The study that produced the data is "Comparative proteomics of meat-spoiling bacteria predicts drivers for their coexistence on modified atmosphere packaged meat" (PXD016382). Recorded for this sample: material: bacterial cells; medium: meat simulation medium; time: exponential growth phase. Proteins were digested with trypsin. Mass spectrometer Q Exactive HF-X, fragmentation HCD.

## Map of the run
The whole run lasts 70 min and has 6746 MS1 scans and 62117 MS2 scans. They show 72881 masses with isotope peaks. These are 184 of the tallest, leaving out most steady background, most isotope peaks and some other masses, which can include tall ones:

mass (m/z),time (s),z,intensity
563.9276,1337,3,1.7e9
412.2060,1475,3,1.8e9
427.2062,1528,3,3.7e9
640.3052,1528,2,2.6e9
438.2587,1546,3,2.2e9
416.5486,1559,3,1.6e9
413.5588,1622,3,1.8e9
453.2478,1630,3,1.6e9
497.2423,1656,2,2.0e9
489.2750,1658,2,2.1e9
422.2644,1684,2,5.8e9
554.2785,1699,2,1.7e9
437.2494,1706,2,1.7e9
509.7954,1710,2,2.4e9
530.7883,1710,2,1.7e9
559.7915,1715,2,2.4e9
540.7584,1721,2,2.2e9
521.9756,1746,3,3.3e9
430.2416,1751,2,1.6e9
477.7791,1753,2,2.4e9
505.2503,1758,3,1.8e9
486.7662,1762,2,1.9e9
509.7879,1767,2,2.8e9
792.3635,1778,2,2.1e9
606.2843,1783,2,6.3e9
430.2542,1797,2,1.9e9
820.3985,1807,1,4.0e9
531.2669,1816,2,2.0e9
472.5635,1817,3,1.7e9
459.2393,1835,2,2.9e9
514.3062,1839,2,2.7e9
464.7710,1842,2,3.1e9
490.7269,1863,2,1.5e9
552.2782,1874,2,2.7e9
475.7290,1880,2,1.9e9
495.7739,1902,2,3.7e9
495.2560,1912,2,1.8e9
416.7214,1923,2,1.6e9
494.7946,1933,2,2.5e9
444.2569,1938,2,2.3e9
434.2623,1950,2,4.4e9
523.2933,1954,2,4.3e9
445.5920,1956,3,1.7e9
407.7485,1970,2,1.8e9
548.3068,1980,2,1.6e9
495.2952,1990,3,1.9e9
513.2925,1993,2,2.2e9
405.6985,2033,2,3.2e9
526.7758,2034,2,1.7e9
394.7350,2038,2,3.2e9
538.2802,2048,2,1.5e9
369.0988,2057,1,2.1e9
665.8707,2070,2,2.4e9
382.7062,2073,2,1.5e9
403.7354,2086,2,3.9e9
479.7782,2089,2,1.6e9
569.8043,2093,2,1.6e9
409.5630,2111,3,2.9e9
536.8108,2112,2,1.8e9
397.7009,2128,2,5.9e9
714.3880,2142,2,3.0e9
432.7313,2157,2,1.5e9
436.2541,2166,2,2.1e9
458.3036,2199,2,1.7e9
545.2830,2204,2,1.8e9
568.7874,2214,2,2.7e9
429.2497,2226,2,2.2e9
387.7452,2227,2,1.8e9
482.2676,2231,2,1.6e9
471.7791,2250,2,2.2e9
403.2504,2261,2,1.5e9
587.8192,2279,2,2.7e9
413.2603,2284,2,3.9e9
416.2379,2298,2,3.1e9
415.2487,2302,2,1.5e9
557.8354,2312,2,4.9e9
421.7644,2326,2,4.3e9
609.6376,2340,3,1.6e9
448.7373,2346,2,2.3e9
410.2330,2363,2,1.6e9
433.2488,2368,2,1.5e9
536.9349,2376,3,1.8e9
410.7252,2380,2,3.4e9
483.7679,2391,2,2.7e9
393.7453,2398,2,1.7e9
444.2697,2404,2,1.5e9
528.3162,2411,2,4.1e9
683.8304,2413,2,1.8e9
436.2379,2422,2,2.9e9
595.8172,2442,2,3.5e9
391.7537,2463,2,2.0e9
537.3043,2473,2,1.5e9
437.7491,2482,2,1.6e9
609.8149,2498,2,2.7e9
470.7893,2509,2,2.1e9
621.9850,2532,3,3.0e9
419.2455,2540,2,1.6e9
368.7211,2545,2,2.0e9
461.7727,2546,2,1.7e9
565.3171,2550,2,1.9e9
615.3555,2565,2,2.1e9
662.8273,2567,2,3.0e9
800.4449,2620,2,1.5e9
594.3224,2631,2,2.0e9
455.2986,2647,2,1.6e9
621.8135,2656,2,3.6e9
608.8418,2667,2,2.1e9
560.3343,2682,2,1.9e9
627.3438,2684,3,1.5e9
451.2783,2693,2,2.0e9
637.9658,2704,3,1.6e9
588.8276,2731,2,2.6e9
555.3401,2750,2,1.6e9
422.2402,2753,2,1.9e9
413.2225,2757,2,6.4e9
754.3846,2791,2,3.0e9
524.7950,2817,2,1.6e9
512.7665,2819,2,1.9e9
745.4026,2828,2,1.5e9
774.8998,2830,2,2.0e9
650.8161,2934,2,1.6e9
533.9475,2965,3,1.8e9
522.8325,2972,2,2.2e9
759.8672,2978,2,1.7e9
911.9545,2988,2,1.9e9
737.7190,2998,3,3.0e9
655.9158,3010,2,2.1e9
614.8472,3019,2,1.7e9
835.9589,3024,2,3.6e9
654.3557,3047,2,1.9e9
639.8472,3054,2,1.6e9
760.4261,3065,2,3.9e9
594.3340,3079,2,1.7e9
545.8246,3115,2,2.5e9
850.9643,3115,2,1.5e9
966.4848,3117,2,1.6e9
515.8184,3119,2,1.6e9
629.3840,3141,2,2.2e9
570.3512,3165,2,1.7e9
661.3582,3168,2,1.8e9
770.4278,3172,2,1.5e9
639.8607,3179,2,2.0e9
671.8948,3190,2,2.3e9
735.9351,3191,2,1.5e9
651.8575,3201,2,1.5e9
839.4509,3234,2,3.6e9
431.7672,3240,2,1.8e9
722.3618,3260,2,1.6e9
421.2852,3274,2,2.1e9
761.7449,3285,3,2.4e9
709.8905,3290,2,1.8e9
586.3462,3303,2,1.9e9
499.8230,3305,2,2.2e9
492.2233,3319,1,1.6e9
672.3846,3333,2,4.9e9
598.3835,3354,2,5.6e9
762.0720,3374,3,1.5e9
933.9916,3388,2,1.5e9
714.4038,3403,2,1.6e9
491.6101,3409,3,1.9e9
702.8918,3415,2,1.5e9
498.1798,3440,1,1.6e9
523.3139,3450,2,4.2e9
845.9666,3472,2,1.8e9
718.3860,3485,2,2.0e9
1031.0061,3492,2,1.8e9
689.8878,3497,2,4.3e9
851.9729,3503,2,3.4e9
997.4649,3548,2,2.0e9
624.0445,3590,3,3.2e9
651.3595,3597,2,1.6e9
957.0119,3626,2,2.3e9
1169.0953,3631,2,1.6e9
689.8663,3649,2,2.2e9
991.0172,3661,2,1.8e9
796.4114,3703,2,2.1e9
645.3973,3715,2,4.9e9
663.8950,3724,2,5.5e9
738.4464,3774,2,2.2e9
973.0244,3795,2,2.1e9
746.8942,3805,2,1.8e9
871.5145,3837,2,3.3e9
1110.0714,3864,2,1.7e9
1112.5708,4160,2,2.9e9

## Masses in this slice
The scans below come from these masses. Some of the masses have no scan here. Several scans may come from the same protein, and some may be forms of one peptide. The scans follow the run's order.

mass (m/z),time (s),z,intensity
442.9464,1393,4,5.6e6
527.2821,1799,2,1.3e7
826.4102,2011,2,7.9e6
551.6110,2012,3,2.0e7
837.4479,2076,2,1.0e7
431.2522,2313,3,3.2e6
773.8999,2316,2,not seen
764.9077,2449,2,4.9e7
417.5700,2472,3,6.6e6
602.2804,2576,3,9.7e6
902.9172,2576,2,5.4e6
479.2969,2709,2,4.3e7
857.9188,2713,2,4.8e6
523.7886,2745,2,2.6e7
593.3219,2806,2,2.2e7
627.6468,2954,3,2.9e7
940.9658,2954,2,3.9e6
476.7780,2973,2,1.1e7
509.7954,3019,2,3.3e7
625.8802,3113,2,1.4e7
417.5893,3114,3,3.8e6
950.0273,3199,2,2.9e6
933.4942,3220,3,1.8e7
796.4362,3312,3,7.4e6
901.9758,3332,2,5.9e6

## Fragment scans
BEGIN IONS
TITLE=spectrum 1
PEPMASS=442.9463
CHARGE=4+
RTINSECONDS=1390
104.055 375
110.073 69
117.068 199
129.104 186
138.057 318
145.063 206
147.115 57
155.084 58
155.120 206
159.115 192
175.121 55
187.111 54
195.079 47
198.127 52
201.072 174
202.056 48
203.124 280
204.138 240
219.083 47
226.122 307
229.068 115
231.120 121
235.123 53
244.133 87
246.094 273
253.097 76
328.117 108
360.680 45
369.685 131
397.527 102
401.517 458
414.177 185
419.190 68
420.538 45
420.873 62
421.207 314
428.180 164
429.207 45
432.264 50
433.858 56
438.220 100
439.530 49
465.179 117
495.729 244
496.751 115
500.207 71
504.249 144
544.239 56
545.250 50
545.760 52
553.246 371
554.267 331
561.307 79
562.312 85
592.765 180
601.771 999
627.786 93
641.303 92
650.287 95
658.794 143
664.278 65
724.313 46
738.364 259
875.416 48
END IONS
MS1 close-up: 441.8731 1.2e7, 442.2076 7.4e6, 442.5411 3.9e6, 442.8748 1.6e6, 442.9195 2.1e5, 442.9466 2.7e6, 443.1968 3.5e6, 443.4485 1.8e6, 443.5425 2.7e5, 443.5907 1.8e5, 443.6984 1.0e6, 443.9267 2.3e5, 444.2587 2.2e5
Candidate sequences: unknown

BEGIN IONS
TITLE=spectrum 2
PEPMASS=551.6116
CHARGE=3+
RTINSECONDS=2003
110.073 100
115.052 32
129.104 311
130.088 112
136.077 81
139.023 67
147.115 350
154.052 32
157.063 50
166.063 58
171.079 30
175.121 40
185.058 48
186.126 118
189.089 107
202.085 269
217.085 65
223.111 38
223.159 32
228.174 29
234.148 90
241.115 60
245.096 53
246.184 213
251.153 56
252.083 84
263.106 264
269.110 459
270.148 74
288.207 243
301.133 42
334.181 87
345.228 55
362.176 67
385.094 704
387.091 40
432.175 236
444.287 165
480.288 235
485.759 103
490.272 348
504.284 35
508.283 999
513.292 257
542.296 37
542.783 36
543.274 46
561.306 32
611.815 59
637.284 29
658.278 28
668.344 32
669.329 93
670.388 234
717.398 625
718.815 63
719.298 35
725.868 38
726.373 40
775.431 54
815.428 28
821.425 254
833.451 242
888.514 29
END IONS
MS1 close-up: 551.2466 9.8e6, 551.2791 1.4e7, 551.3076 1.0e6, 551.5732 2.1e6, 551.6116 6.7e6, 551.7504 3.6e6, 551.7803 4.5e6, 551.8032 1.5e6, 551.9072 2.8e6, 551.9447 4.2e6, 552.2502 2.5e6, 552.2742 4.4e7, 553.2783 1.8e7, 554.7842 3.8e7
Candidate sequences:
* SNIDSEGKPYTGDIR selected as M+1: 0.90
Protein: Lipid A core - O-antigen ligase and related enzymes (CKN69_00250, A0A2R7ZXR3)
Fragment assignments: 136.077 -> immonium Y, 175.121 -> y1, 185.058 -> b2-17, 202.085 -> b2, 288.207 -> y2, 561.306 -> y5, 611.815 -> y11(2+), 669.329 -> y12(2+), 725.868 -> y13(2+), 726.373 -> y13(2+)+i, 821.425 -> y7

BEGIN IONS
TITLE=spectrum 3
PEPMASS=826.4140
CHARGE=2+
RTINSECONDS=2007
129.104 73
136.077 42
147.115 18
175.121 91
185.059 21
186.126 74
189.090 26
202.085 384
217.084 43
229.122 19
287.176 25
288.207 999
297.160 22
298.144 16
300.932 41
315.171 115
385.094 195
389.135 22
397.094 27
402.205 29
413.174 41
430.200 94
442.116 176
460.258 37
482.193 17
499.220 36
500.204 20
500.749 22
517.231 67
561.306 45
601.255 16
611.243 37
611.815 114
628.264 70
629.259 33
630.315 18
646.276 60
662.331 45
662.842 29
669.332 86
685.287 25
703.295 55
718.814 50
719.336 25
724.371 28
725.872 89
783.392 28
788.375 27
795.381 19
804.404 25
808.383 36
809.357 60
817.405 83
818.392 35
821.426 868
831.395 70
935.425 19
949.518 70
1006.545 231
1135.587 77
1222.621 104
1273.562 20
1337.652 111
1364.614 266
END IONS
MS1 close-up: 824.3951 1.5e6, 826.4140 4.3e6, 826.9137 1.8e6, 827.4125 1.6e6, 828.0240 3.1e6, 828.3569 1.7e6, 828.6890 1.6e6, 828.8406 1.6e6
Candidate sequences:
* SNIDSEGKPYTGDIR: 0.99
Protein: Lipid A core - O-antigen ligase and related enzymes (CKN69_00250, A0A2R7ZXR3)
Fragment assignments: 136.077 -> immonium Y, 175.121 -> y1, 185.059 -> b2-17, 186.126 -> internal GK, 189.090 -> internal SE-28, 202.085 -> b2, 217.084 -> internal SE, 229.122 -> internal ID, 287.176 -> a3, 288.207 -> y2, 297.160 -> b3-18, 298.144 -> b3-17, 315.171 -> b3, 389.135 -> internal DSEG, 402.205 -> a4, 413.174 -> b4-17, 430.200 -> b4, 460.258 -> y4, 499.220 -> b5-18, 500.204 -> b5-17, 517.231 -> b5, 561.306 -> y5, 611.815 -> y11(2+), 628.264 -> b6-18, 646.276 -> b6, 669.332 -> y12(2+), 685.287 -> b7-18, 703.295 -> b7, 724.371 -> y6, 725.872 -> y13(2+), 804.404 -> y7-17, 817.405 -> parent-18(2+), 821.426 -> y7, 831.395 -> b8, 949.518 -> y8, 1006.545 -> y9, 1135.587 -> y10, 1222.621 -> y11, 1337.652 -> y12, 1364.614 -> b13

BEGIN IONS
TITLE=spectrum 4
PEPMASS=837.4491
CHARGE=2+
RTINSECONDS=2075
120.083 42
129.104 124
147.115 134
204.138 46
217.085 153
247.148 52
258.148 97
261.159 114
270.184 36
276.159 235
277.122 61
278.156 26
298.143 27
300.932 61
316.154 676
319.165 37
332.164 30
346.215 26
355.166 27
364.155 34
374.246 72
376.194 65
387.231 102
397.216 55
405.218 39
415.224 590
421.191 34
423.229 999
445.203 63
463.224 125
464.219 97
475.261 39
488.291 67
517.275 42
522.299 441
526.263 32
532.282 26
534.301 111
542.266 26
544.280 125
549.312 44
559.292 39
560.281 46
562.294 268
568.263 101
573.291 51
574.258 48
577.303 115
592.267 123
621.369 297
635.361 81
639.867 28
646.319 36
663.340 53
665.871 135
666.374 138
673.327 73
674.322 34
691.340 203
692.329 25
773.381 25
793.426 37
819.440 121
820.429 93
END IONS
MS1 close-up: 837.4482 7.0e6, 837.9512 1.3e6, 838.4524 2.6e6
Candidate sequences:
* KGETVTLENGQVVDGK: 0.25
Protein: Ribonuclease Z (rnz, A0A2R8A0D5), if the peptide is right
Fragment assignments: 129.104 -> y1-18, 147.115 -> y1, 204.138 -> y2, 298.143 -> b3-17, 319.165 -> y3, 773.381 -> y15(2+)

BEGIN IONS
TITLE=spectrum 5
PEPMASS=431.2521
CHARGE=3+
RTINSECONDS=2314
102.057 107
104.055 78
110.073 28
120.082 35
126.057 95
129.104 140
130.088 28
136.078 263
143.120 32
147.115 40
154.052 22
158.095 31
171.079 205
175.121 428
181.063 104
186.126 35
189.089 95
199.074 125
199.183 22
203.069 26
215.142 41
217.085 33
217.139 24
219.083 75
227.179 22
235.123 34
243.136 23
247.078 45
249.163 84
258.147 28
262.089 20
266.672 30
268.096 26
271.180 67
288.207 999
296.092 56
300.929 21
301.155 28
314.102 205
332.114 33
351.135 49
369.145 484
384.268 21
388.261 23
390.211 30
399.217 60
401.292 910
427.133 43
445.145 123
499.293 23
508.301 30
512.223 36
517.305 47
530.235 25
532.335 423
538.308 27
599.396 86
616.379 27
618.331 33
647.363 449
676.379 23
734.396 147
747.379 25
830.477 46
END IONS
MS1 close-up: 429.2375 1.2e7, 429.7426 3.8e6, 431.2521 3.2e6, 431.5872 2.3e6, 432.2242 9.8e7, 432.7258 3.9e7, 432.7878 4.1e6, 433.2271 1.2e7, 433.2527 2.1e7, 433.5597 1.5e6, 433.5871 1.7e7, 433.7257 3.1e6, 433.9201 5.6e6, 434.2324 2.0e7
Candidate sequences:
* YLGKDVVELQK: 0.90
Protein: Ribonuclease Z (rnz, A0A2R8A0D5)
Fragment assignments: 102.057 -> immonium E, 129.104 -> y1-18, 130.088 -> y1-17, 136.078 -> immonium Y, 147.115 -> y1, 249.163 -> a2, 258.147 -> y2-17, 388.261 -> y3, 499.293 -> y4-18, 508.301 -> y9(2+), 517.305 -> y4, 616.379 -> y5, 676.379 -> b6, 830.477 -> y7
Probably mixed in: ESDMILR (2+, m/z 432.22): 175.121 -> y1, 217.085 -> b2, 288.207 -> y2, 332.114 -> b3, 401.292 -> y3, 532.335 -> y4, 647.363 -> y5, 734.396 -> y6

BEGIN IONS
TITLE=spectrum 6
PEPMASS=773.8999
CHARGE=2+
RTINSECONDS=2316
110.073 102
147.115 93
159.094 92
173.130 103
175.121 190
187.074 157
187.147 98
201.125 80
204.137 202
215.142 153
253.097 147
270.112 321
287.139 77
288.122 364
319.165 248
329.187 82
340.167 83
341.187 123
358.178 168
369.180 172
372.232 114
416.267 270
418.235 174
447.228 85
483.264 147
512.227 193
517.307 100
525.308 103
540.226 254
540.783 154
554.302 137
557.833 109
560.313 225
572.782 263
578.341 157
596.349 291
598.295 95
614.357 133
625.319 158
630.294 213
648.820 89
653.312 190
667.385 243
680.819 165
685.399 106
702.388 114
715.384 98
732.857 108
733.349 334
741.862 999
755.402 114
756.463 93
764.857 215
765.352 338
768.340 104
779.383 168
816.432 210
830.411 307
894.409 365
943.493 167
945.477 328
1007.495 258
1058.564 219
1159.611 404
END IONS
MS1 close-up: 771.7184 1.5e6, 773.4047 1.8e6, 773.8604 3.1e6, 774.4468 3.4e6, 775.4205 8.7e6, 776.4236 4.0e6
Candidate sequences:
* GETVTLENGQVVDGK selected as M+1: 0.99
Protein: Ribonuclease Z (rnz, A0A2R8A0D5)
Fragment assignments: 147.115 -> y1, 187.074 -> b2, 204.137 -> y2, 270.112 -> b3-18, 288.122 -> b3, 319.165 -> y3, 369.180 -> b4-18, 418.235 -> y4, 517.307 -> y5, 702.388 -> y7, 816.432 -> y8, 945.477 -> y9, 1058.564 -> y10, 1159.611 -> y11

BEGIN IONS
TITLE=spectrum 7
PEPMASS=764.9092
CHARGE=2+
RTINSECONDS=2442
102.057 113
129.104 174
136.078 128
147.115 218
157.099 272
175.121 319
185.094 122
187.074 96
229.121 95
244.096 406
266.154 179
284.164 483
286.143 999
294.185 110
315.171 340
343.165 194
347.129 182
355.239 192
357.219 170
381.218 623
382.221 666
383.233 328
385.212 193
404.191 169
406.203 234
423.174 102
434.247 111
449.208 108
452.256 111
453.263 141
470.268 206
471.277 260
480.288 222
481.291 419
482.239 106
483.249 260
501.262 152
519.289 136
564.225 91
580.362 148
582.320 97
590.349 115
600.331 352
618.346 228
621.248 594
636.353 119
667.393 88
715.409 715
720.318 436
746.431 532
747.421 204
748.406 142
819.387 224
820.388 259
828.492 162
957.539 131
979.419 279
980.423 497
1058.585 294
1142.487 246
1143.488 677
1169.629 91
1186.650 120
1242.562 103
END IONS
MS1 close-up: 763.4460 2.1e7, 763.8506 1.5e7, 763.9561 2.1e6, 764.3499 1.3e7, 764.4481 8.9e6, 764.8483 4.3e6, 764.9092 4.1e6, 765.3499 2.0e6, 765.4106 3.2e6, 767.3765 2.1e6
Candidate sequences:
* AGDVQTEIPQTEIK: 0.99
Protein: Lipid A core - O-antigen ligase and related enzymes (CKN69_00250, A0A2R7ZXR3)
Fragment assignments: 102.057 -> immonium E, 129.104 -> y1-18, 147.115 -> y1, 244.096 -> b3, 315.171 -> a4, 343.165 -> b4, 470.268 -> y8-18(2+), 715.409 -> y6, 828.492 -> y7, 957.539 -> y8, 1058.585 -> y9, 1169.629 -> y10-17, 1186.650 -> y10

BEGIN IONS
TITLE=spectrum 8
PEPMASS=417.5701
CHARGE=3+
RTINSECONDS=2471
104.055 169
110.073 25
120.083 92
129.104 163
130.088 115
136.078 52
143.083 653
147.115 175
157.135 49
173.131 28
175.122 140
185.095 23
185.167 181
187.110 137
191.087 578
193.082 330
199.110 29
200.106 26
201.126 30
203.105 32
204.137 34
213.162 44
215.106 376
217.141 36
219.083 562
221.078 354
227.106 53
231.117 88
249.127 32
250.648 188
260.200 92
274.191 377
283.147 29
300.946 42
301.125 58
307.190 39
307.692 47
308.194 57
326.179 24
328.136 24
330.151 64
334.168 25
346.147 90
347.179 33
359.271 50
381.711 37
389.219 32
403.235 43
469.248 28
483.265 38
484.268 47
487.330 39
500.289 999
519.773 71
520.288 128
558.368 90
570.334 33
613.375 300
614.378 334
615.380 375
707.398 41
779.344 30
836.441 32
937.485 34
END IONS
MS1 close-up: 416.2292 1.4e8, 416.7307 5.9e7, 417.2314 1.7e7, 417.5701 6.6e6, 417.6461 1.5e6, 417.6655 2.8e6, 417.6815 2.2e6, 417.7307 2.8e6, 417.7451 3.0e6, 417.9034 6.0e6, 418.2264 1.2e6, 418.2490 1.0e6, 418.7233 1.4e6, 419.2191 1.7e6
Candidate sequences:
* IVTTEHFYLK: 0.90
Protein: Lipid A core - O-antigen ligase and related enzymes (CKN69_00250, A0A2R7ZXR3)
Fragment assignments: 110.073 -> immonium H, 120.083 -> immonium F, 129.104 -> y1-18, 130.088 -> y1-17, 136.078 -> immonium Y, 147.115 -> y1, 185.167 -> a2, 213.162 -> b2, 260.200 -> y2, 469.248 -> y7(2+), 519.773 -> y8(2+), 570.334 -> y4, 707.398 -> y5, 836.441 -> y6, 937.485 -> y7

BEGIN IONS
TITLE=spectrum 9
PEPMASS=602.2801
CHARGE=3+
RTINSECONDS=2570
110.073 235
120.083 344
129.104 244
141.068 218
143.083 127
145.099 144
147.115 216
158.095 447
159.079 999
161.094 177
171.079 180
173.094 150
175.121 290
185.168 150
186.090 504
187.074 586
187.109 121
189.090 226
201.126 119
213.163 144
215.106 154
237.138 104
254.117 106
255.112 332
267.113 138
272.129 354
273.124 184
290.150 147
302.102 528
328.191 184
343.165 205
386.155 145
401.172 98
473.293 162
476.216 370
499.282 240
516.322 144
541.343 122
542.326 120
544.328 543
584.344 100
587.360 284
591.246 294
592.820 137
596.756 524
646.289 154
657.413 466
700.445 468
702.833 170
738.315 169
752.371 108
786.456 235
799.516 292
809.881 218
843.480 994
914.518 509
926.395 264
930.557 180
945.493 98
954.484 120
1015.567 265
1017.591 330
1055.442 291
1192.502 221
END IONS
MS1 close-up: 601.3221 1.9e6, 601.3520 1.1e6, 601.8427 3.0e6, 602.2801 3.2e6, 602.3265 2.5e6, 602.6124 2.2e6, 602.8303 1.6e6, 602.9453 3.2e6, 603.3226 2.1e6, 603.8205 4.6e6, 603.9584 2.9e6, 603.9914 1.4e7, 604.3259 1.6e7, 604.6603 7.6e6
Candidate sequences:
* DADVLVHESTFDGEDR: 0.99
Protein: Ribonuclease Z (rnz, A0A2R8A0D5)
Fragment assignments: 110.073 -> immonium H, 120.083 -> immonium F, 158.095 -> y1-17, 159.079 -> a2, 175.121 -> y1, 187.074 -> b2, 273.124 -> y2-17, 290.150 -> y2, 302.102 -> b3, 328.191 -> internal DVL, 401.172 -> b4, 476.216 -> y4, 591.246 -> y5, 596.756 -> y10(2+), 646.289 -> y11(2+), 702.833 -> y12(2+), 738.315 -> y6, 752.371 -> y13(2+), 809.881 -> y14(2+), 926.395 -> y8, 1055.442 -> y9, 1192.502 -> y10
Probably mixed in: NASMVLAAQAVK (2+, m/z 601.84): 147.115 -> y1, 186.090 -> b2, 516.322 -> y5, 587.360 -> y6, 700.445 -> y7, 799.516 -> y8, 930.557 -> y9, 1017.591 -> y10

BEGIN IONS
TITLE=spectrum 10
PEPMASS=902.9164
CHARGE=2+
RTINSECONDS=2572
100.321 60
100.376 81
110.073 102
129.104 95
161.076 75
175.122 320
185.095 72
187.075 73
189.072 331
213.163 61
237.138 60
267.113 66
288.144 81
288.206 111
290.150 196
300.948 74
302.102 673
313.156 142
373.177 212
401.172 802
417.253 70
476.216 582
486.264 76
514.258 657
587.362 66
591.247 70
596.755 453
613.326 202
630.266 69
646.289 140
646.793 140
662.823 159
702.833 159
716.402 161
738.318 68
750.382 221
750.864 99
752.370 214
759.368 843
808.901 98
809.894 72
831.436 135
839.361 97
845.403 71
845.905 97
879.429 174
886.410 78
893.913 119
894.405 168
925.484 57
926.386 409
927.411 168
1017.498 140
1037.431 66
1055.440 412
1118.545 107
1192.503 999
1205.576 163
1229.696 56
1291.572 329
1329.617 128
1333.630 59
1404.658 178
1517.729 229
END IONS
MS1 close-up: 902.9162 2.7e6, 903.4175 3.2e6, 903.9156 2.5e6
Same neutral mass as scan 9, in a different charge state and at about the same time. Shared peaks include that scan's y5, y6, y9, y10, y10(2+), y11(2+), y12(2+) and y13(2+).
Candidate sequences:
* DADVLVHESTFDGEDR: 0.99
Protein: Ribonuclease Z (rnz, A0A2R8A0D5)
Fragment assignments: 110.073 -> immonium H, 175.122 -> y1, 187.075 -> b2, 213.163 -> internal VL, 237.138 -> internal VH, 267.113 -> internal HE, 290.150 -> y2, 302.102 -> b3, 373.177 -> a4, 401.172 -> b4, 476.216 -> y4, 486.264 -> a5, 514.258 -> b5, 591.247 -> y5, 596.755 -> y10(2+), 613.326 -> b6, 646.289 -> y11(2+), 646.793 -> y11(2+)+i, 702.833 -> y12(2+), 738.318 -> y6, 750.382 -> b7, 752.370 -> y13(2+), 839.361 -> y7, 845.403 -> y15(2+), 845.905 -> y15(2+)+i, 879.429 -> b8, 893.913 -> parent-18(2+), 894.405 -> parent-17(2+), 1037.431 -> y9-18, 1055.440 -> y9, 1192.503 -> y10, 1291.572 -> y11, 1329.617 -> b12, 1404.658 -> y12

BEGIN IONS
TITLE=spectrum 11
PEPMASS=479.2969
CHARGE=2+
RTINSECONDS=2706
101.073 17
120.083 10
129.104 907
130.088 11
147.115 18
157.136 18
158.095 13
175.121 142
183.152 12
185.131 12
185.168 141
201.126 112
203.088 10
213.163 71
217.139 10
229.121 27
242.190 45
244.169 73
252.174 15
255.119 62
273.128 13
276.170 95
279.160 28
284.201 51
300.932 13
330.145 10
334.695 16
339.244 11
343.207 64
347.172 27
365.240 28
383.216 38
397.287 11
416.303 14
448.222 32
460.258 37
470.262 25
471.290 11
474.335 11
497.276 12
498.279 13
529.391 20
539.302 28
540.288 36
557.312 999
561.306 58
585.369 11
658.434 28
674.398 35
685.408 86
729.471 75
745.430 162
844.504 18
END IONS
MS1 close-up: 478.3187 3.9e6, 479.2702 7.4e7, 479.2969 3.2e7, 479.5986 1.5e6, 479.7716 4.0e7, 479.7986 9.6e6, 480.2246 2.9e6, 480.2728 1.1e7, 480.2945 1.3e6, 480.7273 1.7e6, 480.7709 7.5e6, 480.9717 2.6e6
Candidate sequences:
* IVAILGDTR: 0.99
Protein: Ribonuclease Z (rnz, A0A2R8A0D5)
Fragment assignments: 158.095 -> y1-17, 175.121 -> y1, 185.168 -> a2, 213.163 -> b2, 276.170 -> y2, 284.201 -> b3, 397.287 -> b4, 448.222 -> y4, 561.306 -> y5, 674.398 -> y6, 745.430 -> y7, 844.504 -> y8

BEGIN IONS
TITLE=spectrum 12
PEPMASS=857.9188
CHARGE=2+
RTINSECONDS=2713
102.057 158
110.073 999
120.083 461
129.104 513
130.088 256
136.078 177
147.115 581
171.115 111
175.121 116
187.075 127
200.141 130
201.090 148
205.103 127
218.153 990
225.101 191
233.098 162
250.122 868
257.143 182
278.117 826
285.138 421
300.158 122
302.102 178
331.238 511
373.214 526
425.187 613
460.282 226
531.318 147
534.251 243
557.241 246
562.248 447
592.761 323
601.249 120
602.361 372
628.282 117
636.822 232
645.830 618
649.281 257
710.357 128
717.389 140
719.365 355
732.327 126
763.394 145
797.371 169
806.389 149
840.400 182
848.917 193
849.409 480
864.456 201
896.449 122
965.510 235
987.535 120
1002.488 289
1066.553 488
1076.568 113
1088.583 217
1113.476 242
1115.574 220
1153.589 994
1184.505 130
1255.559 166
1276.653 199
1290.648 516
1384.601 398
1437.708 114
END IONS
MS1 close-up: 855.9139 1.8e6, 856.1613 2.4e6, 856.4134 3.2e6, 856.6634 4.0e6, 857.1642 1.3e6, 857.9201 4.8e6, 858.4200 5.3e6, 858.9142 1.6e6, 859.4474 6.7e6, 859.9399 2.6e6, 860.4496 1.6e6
Candidate sequences:
* NYFHSTTFDAAEIAK: 0.99
Protein: Ribonuclease Z (rnz, A0A2R8A0D5)
Fragment assignments: 102.057 -> immonium E, 110.073 -> immonium H, 120.083 -> immonium F, 129.104 -> y1-18, 130.088 -> y1-17, 136.078 -> immonium Y, 147.115 -> y1, 187.075 -> internal DA, 200.141 -> y2-18, 201.090 -> internal AE, 218.153 -> y2, 225.101 -> internal HS, 250.122 -> a2, 257.143 -> internal FH-28, 278.117 -> b2, 285.138 -> internal FH, 331.238 -> y3, 425.187 -> b3, 460.282 -> y4, 531.318 -> y5, 534.251 -> a4, 557.241 -> b9(2+), 562.248 -> b4, 592.761 -> b10(2+), 602.361 -> y6, 628.282 -> b11(2+), 636.822 -> y12-18(2+), 645.830 -> y12(2+), 649.281 -> b5, 710.357 -> y13-18(2+), 717.389 -> y7, 719.365 -> y13(2+), 732.327 -> b6-18, 848.917 -> parent-18(2+), 849.409 -> parent-17(2+), 864.456 -> y8, 965.510 -> y9, 1066.553 -> y10, 1113.476 -> b9, 1153.589 -> y11, 1184.505 -> b10, 1255.559 -> b11, 1290.648 -> y12, 1384.601 -> b12, 1437.708 -> y13

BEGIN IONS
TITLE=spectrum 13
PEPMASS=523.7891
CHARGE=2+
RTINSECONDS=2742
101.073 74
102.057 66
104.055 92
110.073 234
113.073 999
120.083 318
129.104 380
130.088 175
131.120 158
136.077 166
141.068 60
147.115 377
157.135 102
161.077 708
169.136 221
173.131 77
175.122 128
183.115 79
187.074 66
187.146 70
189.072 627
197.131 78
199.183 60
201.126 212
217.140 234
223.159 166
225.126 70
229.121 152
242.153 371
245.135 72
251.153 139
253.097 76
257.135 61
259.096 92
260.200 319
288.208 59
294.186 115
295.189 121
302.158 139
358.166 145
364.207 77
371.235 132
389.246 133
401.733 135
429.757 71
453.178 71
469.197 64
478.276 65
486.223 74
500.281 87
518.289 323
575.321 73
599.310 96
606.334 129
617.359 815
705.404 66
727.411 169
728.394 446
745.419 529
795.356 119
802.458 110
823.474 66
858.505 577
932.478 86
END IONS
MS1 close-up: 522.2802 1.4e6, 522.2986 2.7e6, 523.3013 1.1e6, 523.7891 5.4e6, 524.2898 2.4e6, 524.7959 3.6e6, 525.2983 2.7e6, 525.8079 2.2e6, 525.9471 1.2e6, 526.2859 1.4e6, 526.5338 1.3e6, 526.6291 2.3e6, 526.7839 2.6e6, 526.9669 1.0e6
Candidate sequences:
* GMLQVEELK: 0.99
Protein: Ribonuclease Z (rnz, A0A2R8A0D5)
Fragment assignments: 101.073 -> immonium Q, 102.057 -> immonium E, 104.055 -> immonium M, 129.104 -> y1-18, 130.088 -> y1-17, 147.115 -> y1, 161.077 -> a2, 189.072 -> b2, 201.126 -> internal VE-28, 217.140 -> internal ML-28, 229.121 -> internal VE, 242.153 -> internal LQ, 245.135 -> internal ML, 259.096 -> internal EE, 260.200 -> y2, 302.158 -> b3, 358.166 -> internal VEE, 364.207 -> y6-18(2+), 371.235 -> y3-18, 389.246 -> y3, 429.757 -> y7(2+), 486.223 -> internal QVEE, 500.281 -> y4-18, 518.289 -> y4, 617.359 -> y5, 727.411 -> y6-18, 728.394 -> y6-17, 745.419 -> y6, 858.505 -> y7

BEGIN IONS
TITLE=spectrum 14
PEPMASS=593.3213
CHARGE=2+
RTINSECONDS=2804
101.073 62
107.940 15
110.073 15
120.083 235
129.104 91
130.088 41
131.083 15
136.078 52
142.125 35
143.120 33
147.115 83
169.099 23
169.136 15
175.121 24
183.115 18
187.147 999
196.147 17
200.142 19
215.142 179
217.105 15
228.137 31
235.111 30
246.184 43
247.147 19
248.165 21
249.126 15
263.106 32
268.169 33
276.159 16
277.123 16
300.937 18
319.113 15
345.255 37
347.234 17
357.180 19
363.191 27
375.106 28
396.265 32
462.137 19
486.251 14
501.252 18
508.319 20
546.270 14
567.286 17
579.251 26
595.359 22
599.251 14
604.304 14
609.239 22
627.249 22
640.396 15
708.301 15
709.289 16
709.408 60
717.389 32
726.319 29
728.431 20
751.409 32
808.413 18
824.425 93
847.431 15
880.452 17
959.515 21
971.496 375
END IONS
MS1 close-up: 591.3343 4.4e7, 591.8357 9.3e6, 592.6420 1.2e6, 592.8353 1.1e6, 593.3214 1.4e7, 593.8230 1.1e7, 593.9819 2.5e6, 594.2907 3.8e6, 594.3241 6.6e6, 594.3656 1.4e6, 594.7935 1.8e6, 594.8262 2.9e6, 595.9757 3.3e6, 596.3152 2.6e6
Candidate sequences:
* TIFDNSYVVK: 0.90
Protein: Ribonuclease Z (rnz, A0A2R8A0D5)
Fragment assignments: 120.083 -> immonium F, 129.104 -> y1-18, 130.088 -> y1-17, 136.078 -> immonium Y, 147.115 -> y1, 187.147 -> a2, 215.142 -> b2, 235.111 -> internal FD-28, 246.184 -> y2, 263.106 -> internal FD, 345.255 -> y3, 486.251 -> y8(2+), 508.319 -> y4, 824.425 -> y7, 971.496 -> y8
Probably mixed in: LNEIIDDLNK (2+, m/z 593.83): 228.137 -> b2, 357.180 -> b3, 604.304 -> y5, 717.389 -> y6, 959.515 -> y8

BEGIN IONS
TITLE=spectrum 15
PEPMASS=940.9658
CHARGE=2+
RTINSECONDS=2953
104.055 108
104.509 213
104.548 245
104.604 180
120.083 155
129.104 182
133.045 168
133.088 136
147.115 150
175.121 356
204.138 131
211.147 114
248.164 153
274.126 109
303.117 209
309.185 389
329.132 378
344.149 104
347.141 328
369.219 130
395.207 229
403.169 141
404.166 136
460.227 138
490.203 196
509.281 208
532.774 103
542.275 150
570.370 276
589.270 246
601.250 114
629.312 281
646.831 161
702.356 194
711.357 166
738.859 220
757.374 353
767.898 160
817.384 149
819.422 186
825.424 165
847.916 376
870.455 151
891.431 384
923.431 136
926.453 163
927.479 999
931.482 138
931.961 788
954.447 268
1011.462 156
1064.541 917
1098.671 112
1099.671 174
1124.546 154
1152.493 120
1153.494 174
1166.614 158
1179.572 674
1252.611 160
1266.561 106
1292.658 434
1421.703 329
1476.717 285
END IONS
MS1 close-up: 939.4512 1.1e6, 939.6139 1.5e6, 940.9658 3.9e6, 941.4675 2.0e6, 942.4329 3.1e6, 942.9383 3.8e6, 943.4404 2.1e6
Candidate sequences:
* VSC(cam)LELDHGIQSFGYR: 0.99
Protein: Ribonuclease Z (rnz, A0A2R8A0D5)
Fragment assignments: 120.083 -> immonium F, 133.045 -> immonium C(cam), 175.121 -> y1, 274.126 -> internal C(cam)L, 329.132 -> b3-18, 347.141 -> b3, 395.207 -> y3, 403.169 -> internal C(cam)LE, 460.227 -> b4, 490.203 -> internal SC(cam)LE, 532.774 -> y9(2+), 542.275 -> y4, 589.270 -> b5, 629.312 -> y5, 646.831 -> y11(2+), 702.356 -> b6, 711.357 -> y12(2+), 757.374 -> y6, 767.898 -> y13(2+), 817.384 -> b7, 847.916 -> y14(2+), 870.455 -> y7, 891.431 -> y15(2+), 926.453 -> a8, 927.479 -> y8, 931.961 -> parent-18(2+), 954.447 -> b8, 1011.462 -> b9, 1064.541 -> y9, 1124.546 -> b10, 1179.572 -> y10, 1252.611 -> b11, 1292.658 -> y11, 1421.703 -> y12

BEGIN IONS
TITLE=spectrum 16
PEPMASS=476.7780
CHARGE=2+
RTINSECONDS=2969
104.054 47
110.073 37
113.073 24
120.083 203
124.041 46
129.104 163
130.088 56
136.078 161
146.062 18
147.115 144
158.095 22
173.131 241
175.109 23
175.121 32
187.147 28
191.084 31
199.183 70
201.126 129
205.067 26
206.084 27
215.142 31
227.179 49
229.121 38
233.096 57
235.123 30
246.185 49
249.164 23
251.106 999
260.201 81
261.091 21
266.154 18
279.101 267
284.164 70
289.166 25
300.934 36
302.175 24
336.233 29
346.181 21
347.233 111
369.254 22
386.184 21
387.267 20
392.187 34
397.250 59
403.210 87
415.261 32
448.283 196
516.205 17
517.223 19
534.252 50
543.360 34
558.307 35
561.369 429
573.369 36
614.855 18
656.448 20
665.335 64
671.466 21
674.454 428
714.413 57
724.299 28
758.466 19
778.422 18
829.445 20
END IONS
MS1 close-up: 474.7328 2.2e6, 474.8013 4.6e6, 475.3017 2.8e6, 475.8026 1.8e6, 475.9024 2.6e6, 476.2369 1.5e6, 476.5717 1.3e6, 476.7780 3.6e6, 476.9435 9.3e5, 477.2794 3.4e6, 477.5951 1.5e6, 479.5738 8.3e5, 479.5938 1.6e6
Candidate sequences:
* DYILTSLK: 0.99
Protein: Ribonuclease Z (rnz, A0A2R8A0D5)
Fragment assignments: 129.104 -> y1-18, 130.088 -> y1-17, 136.078 -> immonium Y, 147.115 -> y1, 173.131 -> internal SL-28, 187.147 -> internal LT-28, 199.183 -> internal IL-28, 201.126 -> internal SL, 215.142 -> internal LT, 227.179 -> internal IL, 251.106 -> a2, 260.201 -> y2, 261.091 -> b2-18, 279.101 -> b2, 284.164 -> internal LTS-18, 302.175 -> internal LTS, 347.233 -> y3, 392.187 -> b3, 415.261 -> internal ILTS, 448.283 -> y4, 543.360 -> y5-18, 561.369 -> y5, 656.448 -> y6-18, 674.454 -> y6

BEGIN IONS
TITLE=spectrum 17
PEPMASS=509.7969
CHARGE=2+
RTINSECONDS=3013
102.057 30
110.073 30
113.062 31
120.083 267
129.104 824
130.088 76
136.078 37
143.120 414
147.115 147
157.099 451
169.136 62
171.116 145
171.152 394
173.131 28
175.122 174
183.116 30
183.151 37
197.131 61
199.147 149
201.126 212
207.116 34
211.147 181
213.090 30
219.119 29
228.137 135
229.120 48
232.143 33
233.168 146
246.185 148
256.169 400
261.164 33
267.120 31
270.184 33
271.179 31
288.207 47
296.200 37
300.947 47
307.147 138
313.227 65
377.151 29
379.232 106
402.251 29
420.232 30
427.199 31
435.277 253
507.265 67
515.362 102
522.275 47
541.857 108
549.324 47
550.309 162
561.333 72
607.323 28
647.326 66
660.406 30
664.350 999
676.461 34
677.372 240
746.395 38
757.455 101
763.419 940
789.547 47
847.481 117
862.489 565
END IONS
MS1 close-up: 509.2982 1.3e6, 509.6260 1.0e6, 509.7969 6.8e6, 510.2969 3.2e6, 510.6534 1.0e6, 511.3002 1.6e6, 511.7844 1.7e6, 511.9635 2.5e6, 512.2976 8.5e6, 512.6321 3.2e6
Candidate sequences:
* GVVVNDFLR: 0.99
Protein: Lipid A core - O-antigen ligase and related enzymes (CKN69_00250, A0A2R7ZXR3)
Fragment assignments: 120.083 -> immonium F, 129.104 -> a2, 157.099 -> b2, 171.152 -> internal VV-28, 175.122 -> y1, 199.147 -> internal VV, 233.168 -> internal FL-28, 256.169 -> b3, 261.164 -> internal FL, 271.179 -> y2-17, 288.207 -> y2, 377.151 -> internal NDF, 435.277 -> y3, 550.309 -> y4, 647.326 -> y5-17, 664.350 -> y5, 746.395 -> y6-17, 763.419 -> y6, 862.489 -> y7

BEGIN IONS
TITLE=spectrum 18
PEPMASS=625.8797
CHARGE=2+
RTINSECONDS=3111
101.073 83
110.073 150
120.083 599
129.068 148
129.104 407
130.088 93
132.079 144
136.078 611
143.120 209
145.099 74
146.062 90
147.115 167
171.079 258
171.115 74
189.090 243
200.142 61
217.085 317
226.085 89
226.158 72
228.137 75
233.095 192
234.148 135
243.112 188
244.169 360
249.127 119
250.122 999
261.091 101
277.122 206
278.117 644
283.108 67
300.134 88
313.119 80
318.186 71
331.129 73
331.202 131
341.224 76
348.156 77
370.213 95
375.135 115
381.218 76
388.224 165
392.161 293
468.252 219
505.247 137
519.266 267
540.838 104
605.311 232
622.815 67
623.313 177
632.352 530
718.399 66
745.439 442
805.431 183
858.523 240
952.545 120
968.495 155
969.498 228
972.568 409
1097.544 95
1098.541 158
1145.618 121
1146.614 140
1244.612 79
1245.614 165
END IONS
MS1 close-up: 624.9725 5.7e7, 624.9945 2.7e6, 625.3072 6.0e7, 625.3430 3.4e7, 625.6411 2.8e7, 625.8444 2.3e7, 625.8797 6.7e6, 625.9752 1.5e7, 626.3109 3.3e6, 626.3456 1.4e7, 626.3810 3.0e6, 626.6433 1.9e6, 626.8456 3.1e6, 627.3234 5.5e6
Candidate sequences:
* GIKDYILTSLK: 0.90
Protein: Ribonuclease Z (rnz, A0A2R8A0D5)
Fragment assignments: 130.088 -> y1-17, 136.078 -> immonium Y, 143.120 -> a2, 147.115 -> y1, 171.115 -> b2, 468.252 -> y8-17(2+), 952.545 -> y8

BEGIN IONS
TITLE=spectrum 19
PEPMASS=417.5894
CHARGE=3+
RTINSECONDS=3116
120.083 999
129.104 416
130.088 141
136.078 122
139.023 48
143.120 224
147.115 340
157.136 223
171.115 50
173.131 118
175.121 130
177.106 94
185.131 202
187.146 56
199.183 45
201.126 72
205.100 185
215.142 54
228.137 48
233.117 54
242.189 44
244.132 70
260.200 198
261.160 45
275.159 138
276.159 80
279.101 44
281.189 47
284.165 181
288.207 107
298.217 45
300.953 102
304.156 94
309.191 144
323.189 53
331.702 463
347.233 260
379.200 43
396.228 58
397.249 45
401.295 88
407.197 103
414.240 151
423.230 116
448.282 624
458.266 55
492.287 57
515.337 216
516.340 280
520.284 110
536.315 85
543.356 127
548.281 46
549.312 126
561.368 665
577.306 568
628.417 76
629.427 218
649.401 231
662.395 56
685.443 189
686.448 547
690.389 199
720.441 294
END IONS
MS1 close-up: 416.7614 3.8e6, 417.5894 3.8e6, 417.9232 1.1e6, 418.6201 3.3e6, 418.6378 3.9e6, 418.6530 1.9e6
Compared with scan 16, this peptide measures about 298.20 Da heavier. The peaks in common include scan 16's y1, y2, y3, y4 and y5. Shifted by that mass: scan 16's b2 to 577.306 (b5 here), b3 to 690.389 (b6 here).
Candidate sequences:
* GIKDYILTSLK: 0.99
Protein: Ribonuclease Z (rnz, A0A2R8A0D5)
Fragment assignments: 129.104 -> y1-18, 130.088 -> y1-17, 136.078 -> immonium Y, 143.120 -> a2, 147.115 -> y1, 171.115 -> b2, 242.189 -> y2-18, 260.200 -> y2, 281.189 -> y5(2+), 347.233 -> y3, 396.228 -> b4-18, 407.197 -> internal KDY, 414.240 -> b4, 448.282 -> y4, 520.284 -> internal IKDY, 543.356 -> y5-18, 549.312 -> a5, 561.368 -> y5, 577.306 -> b5, 662.395 -> a6, 690.389 -> b6

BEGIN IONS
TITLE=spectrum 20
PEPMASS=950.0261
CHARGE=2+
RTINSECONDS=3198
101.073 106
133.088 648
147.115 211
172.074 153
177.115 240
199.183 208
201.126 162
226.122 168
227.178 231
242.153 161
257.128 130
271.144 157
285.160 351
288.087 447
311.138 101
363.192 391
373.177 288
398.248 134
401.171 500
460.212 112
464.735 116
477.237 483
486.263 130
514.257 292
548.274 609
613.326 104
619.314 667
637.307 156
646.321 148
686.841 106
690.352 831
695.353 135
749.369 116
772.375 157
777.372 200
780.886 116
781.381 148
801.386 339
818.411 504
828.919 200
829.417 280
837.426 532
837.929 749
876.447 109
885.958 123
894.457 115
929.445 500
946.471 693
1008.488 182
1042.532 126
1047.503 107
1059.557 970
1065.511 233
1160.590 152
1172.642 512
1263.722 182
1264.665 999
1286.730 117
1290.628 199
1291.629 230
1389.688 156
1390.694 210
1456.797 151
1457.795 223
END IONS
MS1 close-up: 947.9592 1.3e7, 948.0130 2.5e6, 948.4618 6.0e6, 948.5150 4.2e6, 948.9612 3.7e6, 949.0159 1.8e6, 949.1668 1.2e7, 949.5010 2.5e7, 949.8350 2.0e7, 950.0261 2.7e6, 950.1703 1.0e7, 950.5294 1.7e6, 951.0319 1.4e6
Candidate sequences: none found

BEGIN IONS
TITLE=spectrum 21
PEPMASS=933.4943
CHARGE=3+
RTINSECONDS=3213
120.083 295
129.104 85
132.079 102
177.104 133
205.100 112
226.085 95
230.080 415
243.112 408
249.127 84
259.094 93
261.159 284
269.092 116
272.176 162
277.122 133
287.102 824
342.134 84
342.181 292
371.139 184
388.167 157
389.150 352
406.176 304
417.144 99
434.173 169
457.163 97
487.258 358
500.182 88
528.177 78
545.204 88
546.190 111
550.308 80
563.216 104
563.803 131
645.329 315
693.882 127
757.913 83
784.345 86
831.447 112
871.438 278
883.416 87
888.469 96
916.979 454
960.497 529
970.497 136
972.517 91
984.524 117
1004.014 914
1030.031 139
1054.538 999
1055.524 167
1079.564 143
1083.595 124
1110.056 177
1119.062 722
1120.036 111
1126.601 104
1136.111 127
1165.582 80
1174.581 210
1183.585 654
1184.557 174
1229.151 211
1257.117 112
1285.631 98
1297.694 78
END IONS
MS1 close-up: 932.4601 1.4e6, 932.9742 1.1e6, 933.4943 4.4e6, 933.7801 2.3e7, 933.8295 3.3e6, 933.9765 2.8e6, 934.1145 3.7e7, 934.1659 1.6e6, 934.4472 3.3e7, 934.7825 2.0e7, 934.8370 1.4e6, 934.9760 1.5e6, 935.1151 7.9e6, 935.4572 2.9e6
Candidate sequences:
* NQVWLVDC(cam)GEGTQQQILNTTLKPR: 0.90
Protein: Ribonuclease Z (rnz, A0A2R8A0D5)
Fragment assignments: 226.085 -> b2-17, 243.112 -> b2, 272.176 -> y2, 342.181 -> b3, 972.517 -> y17(2+), 1030.031 -> y18(2+), 1079.564 -> y19(2+), 1136.111 -> y20(2+), 1229.151 -> y21(2+)

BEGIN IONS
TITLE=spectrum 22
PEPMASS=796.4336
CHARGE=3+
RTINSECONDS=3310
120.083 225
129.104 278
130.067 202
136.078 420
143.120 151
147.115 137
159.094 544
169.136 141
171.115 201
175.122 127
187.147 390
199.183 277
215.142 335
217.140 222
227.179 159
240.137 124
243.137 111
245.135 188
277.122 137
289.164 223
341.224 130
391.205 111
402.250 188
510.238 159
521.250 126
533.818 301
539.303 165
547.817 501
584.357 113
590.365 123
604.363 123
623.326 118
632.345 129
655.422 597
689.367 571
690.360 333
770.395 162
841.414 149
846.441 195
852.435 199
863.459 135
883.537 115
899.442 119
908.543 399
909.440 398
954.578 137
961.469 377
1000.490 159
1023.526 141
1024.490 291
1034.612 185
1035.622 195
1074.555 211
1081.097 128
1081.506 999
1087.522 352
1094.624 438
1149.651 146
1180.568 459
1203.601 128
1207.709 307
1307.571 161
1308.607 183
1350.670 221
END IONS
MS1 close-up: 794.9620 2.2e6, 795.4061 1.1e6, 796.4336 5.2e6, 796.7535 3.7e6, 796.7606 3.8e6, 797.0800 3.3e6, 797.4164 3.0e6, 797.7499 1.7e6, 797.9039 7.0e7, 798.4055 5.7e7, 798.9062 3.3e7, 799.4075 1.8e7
Candidate sequences:
* ILNSRPINWLVGN(deam)GYGTEIGGR: 0.99
Protein: Lipid A core - O-antigen ligase and related enzymes (CKN69_00250, A0A2R7ZXR3)
Fragment assignments: 136.078 -> immonium Y, 143.120 -> internal IG-28, 159.094 -> immonium W, 171.115 -> internal IG, 175.122 -> y1, 199.183 -> a2, 215.142 -> internal EI-28, 227.179 -> b2, 243.137 -> internal EI, 289.164 -> y3, 341.224 -> b3, 402.250 -> y4, 539.303 -> b9-17(2+), 547.817 -> b9(2+), 584.357 -> b5, 604.363 -> b10(2+), 632.345 -> y6, 689.367 -> y7, 852.435 -> y8, 908.543 -> b8, 909.440 -> y9, 1024.490 -> y10, 1081.506 -> y11, 1094.624 -> b9, 1180.568 -> y12, 1207.709 -> b10

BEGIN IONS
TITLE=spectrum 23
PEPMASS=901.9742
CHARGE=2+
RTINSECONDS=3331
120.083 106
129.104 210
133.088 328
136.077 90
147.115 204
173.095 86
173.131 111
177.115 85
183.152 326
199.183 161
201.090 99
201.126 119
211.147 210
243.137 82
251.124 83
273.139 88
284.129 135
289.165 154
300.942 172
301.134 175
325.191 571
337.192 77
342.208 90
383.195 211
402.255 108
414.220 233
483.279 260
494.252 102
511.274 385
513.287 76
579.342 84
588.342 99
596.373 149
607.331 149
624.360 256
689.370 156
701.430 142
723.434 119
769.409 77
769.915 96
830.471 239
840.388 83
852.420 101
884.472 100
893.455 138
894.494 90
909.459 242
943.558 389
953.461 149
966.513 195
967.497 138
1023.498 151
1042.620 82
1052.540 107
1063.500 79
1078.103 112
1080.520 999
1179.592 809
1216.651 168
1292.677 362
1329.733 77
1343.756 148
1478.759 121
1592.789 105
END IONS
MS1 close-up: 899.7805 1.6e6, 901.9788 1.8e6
Compared with scan 22, this peptide measures about 584.35 Da lighter. The peaks in common include that scan's y3, y4, y7 and y9.
Candidate sequences:
* PINWLVGNGYGTEIGGR: 0.99
Protein: Lipid A core - O-antigen ligase and related enzymes (CKN69_00250, A0A2R7ZXR3)
Fragment assignments: 136.077 -> immonium Y, 183.152 -> a2, 211.147 -> b2, 243.137 -> internal EI, 273.139 -> internal NW-28, 289.165 -> y3, 301.134 -> internal NW, 325.191 -> b3, 402.255 -> y4, 414.220 -> internal INW, 483.279 -> a4, 494.252 -> b4-17, 511.274 -> b4, 513.287 -> y5-18, 607.331 -> b5-17, 624.360 -> b5, 689.370 -> y7, 723.434 -> b6, 893.455 -> parent-17(2+), 894.494 -> b8, 909.459 -> y9, 1023.498 -> y10, 1063.500 -> y11-17, 1080.520 -> y11, 1179.592 -> y12, 1292.677 -> y13, 1478.759 -> y14, 1592.789 -> y15

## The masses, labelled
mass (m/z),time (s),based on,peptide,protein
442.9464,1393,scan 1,no label,-
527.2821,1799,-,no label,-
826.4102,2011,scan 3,SNIDSEGKPYTGDIR,Lipid A core - O-antigen ligase and related enzymes (A0A2R7ZXR3)
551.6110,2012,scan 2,SNIDSEGKPYTGDIR selected as M+1,Lipid A core - O-antigen ligase and related enzymes (A0A2R7ZXR3)
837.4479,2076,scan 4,KGETVTLENGQVVDGK (only a guess),"rnz, if the peptide is right"
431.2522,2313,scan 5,YLGKDVVELQK,rnz
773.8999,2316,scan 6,GETVTLENGQVVDGK selected as M+1,rnz
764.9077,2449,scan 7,AGDVQTEIPQTEIK,Lipid A core - O-antigen ligase and related enzymes (A0A2R7ZXR3)
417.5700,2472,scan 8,IVTTEHFYLK,Lipid A core - O-antigen ligase and related enzymes (A0A2R7ZXR3)
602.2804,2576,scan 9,DADVLVHESTFDGEDR,rnz
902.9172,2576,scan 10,DADVLVHESTFDGEDR,rnz
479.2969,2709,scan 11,IVAILGDTR,rnz
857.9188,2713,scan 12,NYFHSTTFDAAEIAK,rnz
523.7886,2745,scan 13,GMLQVEELK,rnz
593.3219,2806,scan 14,TIFDNSYVVK,rnz
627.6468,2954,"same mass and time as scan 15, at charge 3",VSC(cam)LELDHGIQSFGYR,rnz
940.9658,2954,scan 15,VSC(cam)LELDHGIQSFGYR,rnz
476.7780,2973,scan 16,DYILTSLK,rnz
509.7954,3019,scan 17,GVVVNDFLR,Lipid A core - O-antigen ligase and related enzymes (A0A2R7ZXR3)
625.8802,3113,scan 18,GIKDYILTSLK,rnz
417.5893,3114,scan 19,GIKDYILTSLK,rnz
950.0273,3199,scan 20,no label,-
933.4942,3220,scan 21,NQVWLVDC(cam)GEGTQQQILNTTLKPR,rnz
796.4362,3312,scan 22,ILNSRPINWLVGN(deam)GYGTEIGGR,Lipid A core - O-antigen ligase and related enzymes (A0A2R7ZXR3)
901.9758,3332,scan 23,PINWLVGNGYGTEIGGR,Lipid A core - O-antigen ligase and related enzymes (A0A2R7ZXR3)

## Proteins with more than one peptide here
- Scans 2, 3, 7, 8, 17, 22 and 23: 6 peptides of Lipid A core - O-antigen ligase and related enzymes (CKN69_00250, A0A2R7ZXR3). These scans cover residues 56-65, 96-104, 294-307, 328-342 and 352-373 of its 470 residues.
- Scans 5, 6, 9, 10, 11, 12, 13, 14, 15, 16, 18, 19 and 21: 11 peptides of Ribonuclease Z (rnz, A0A2R8A0D5). These scans cover residues 31-54, 95-105, 134-149, 157-165, 181-195, 206-214, 225-240, 245-259, 275-285 and 289-298 of its 312 residues. Scan 4 may belong here too.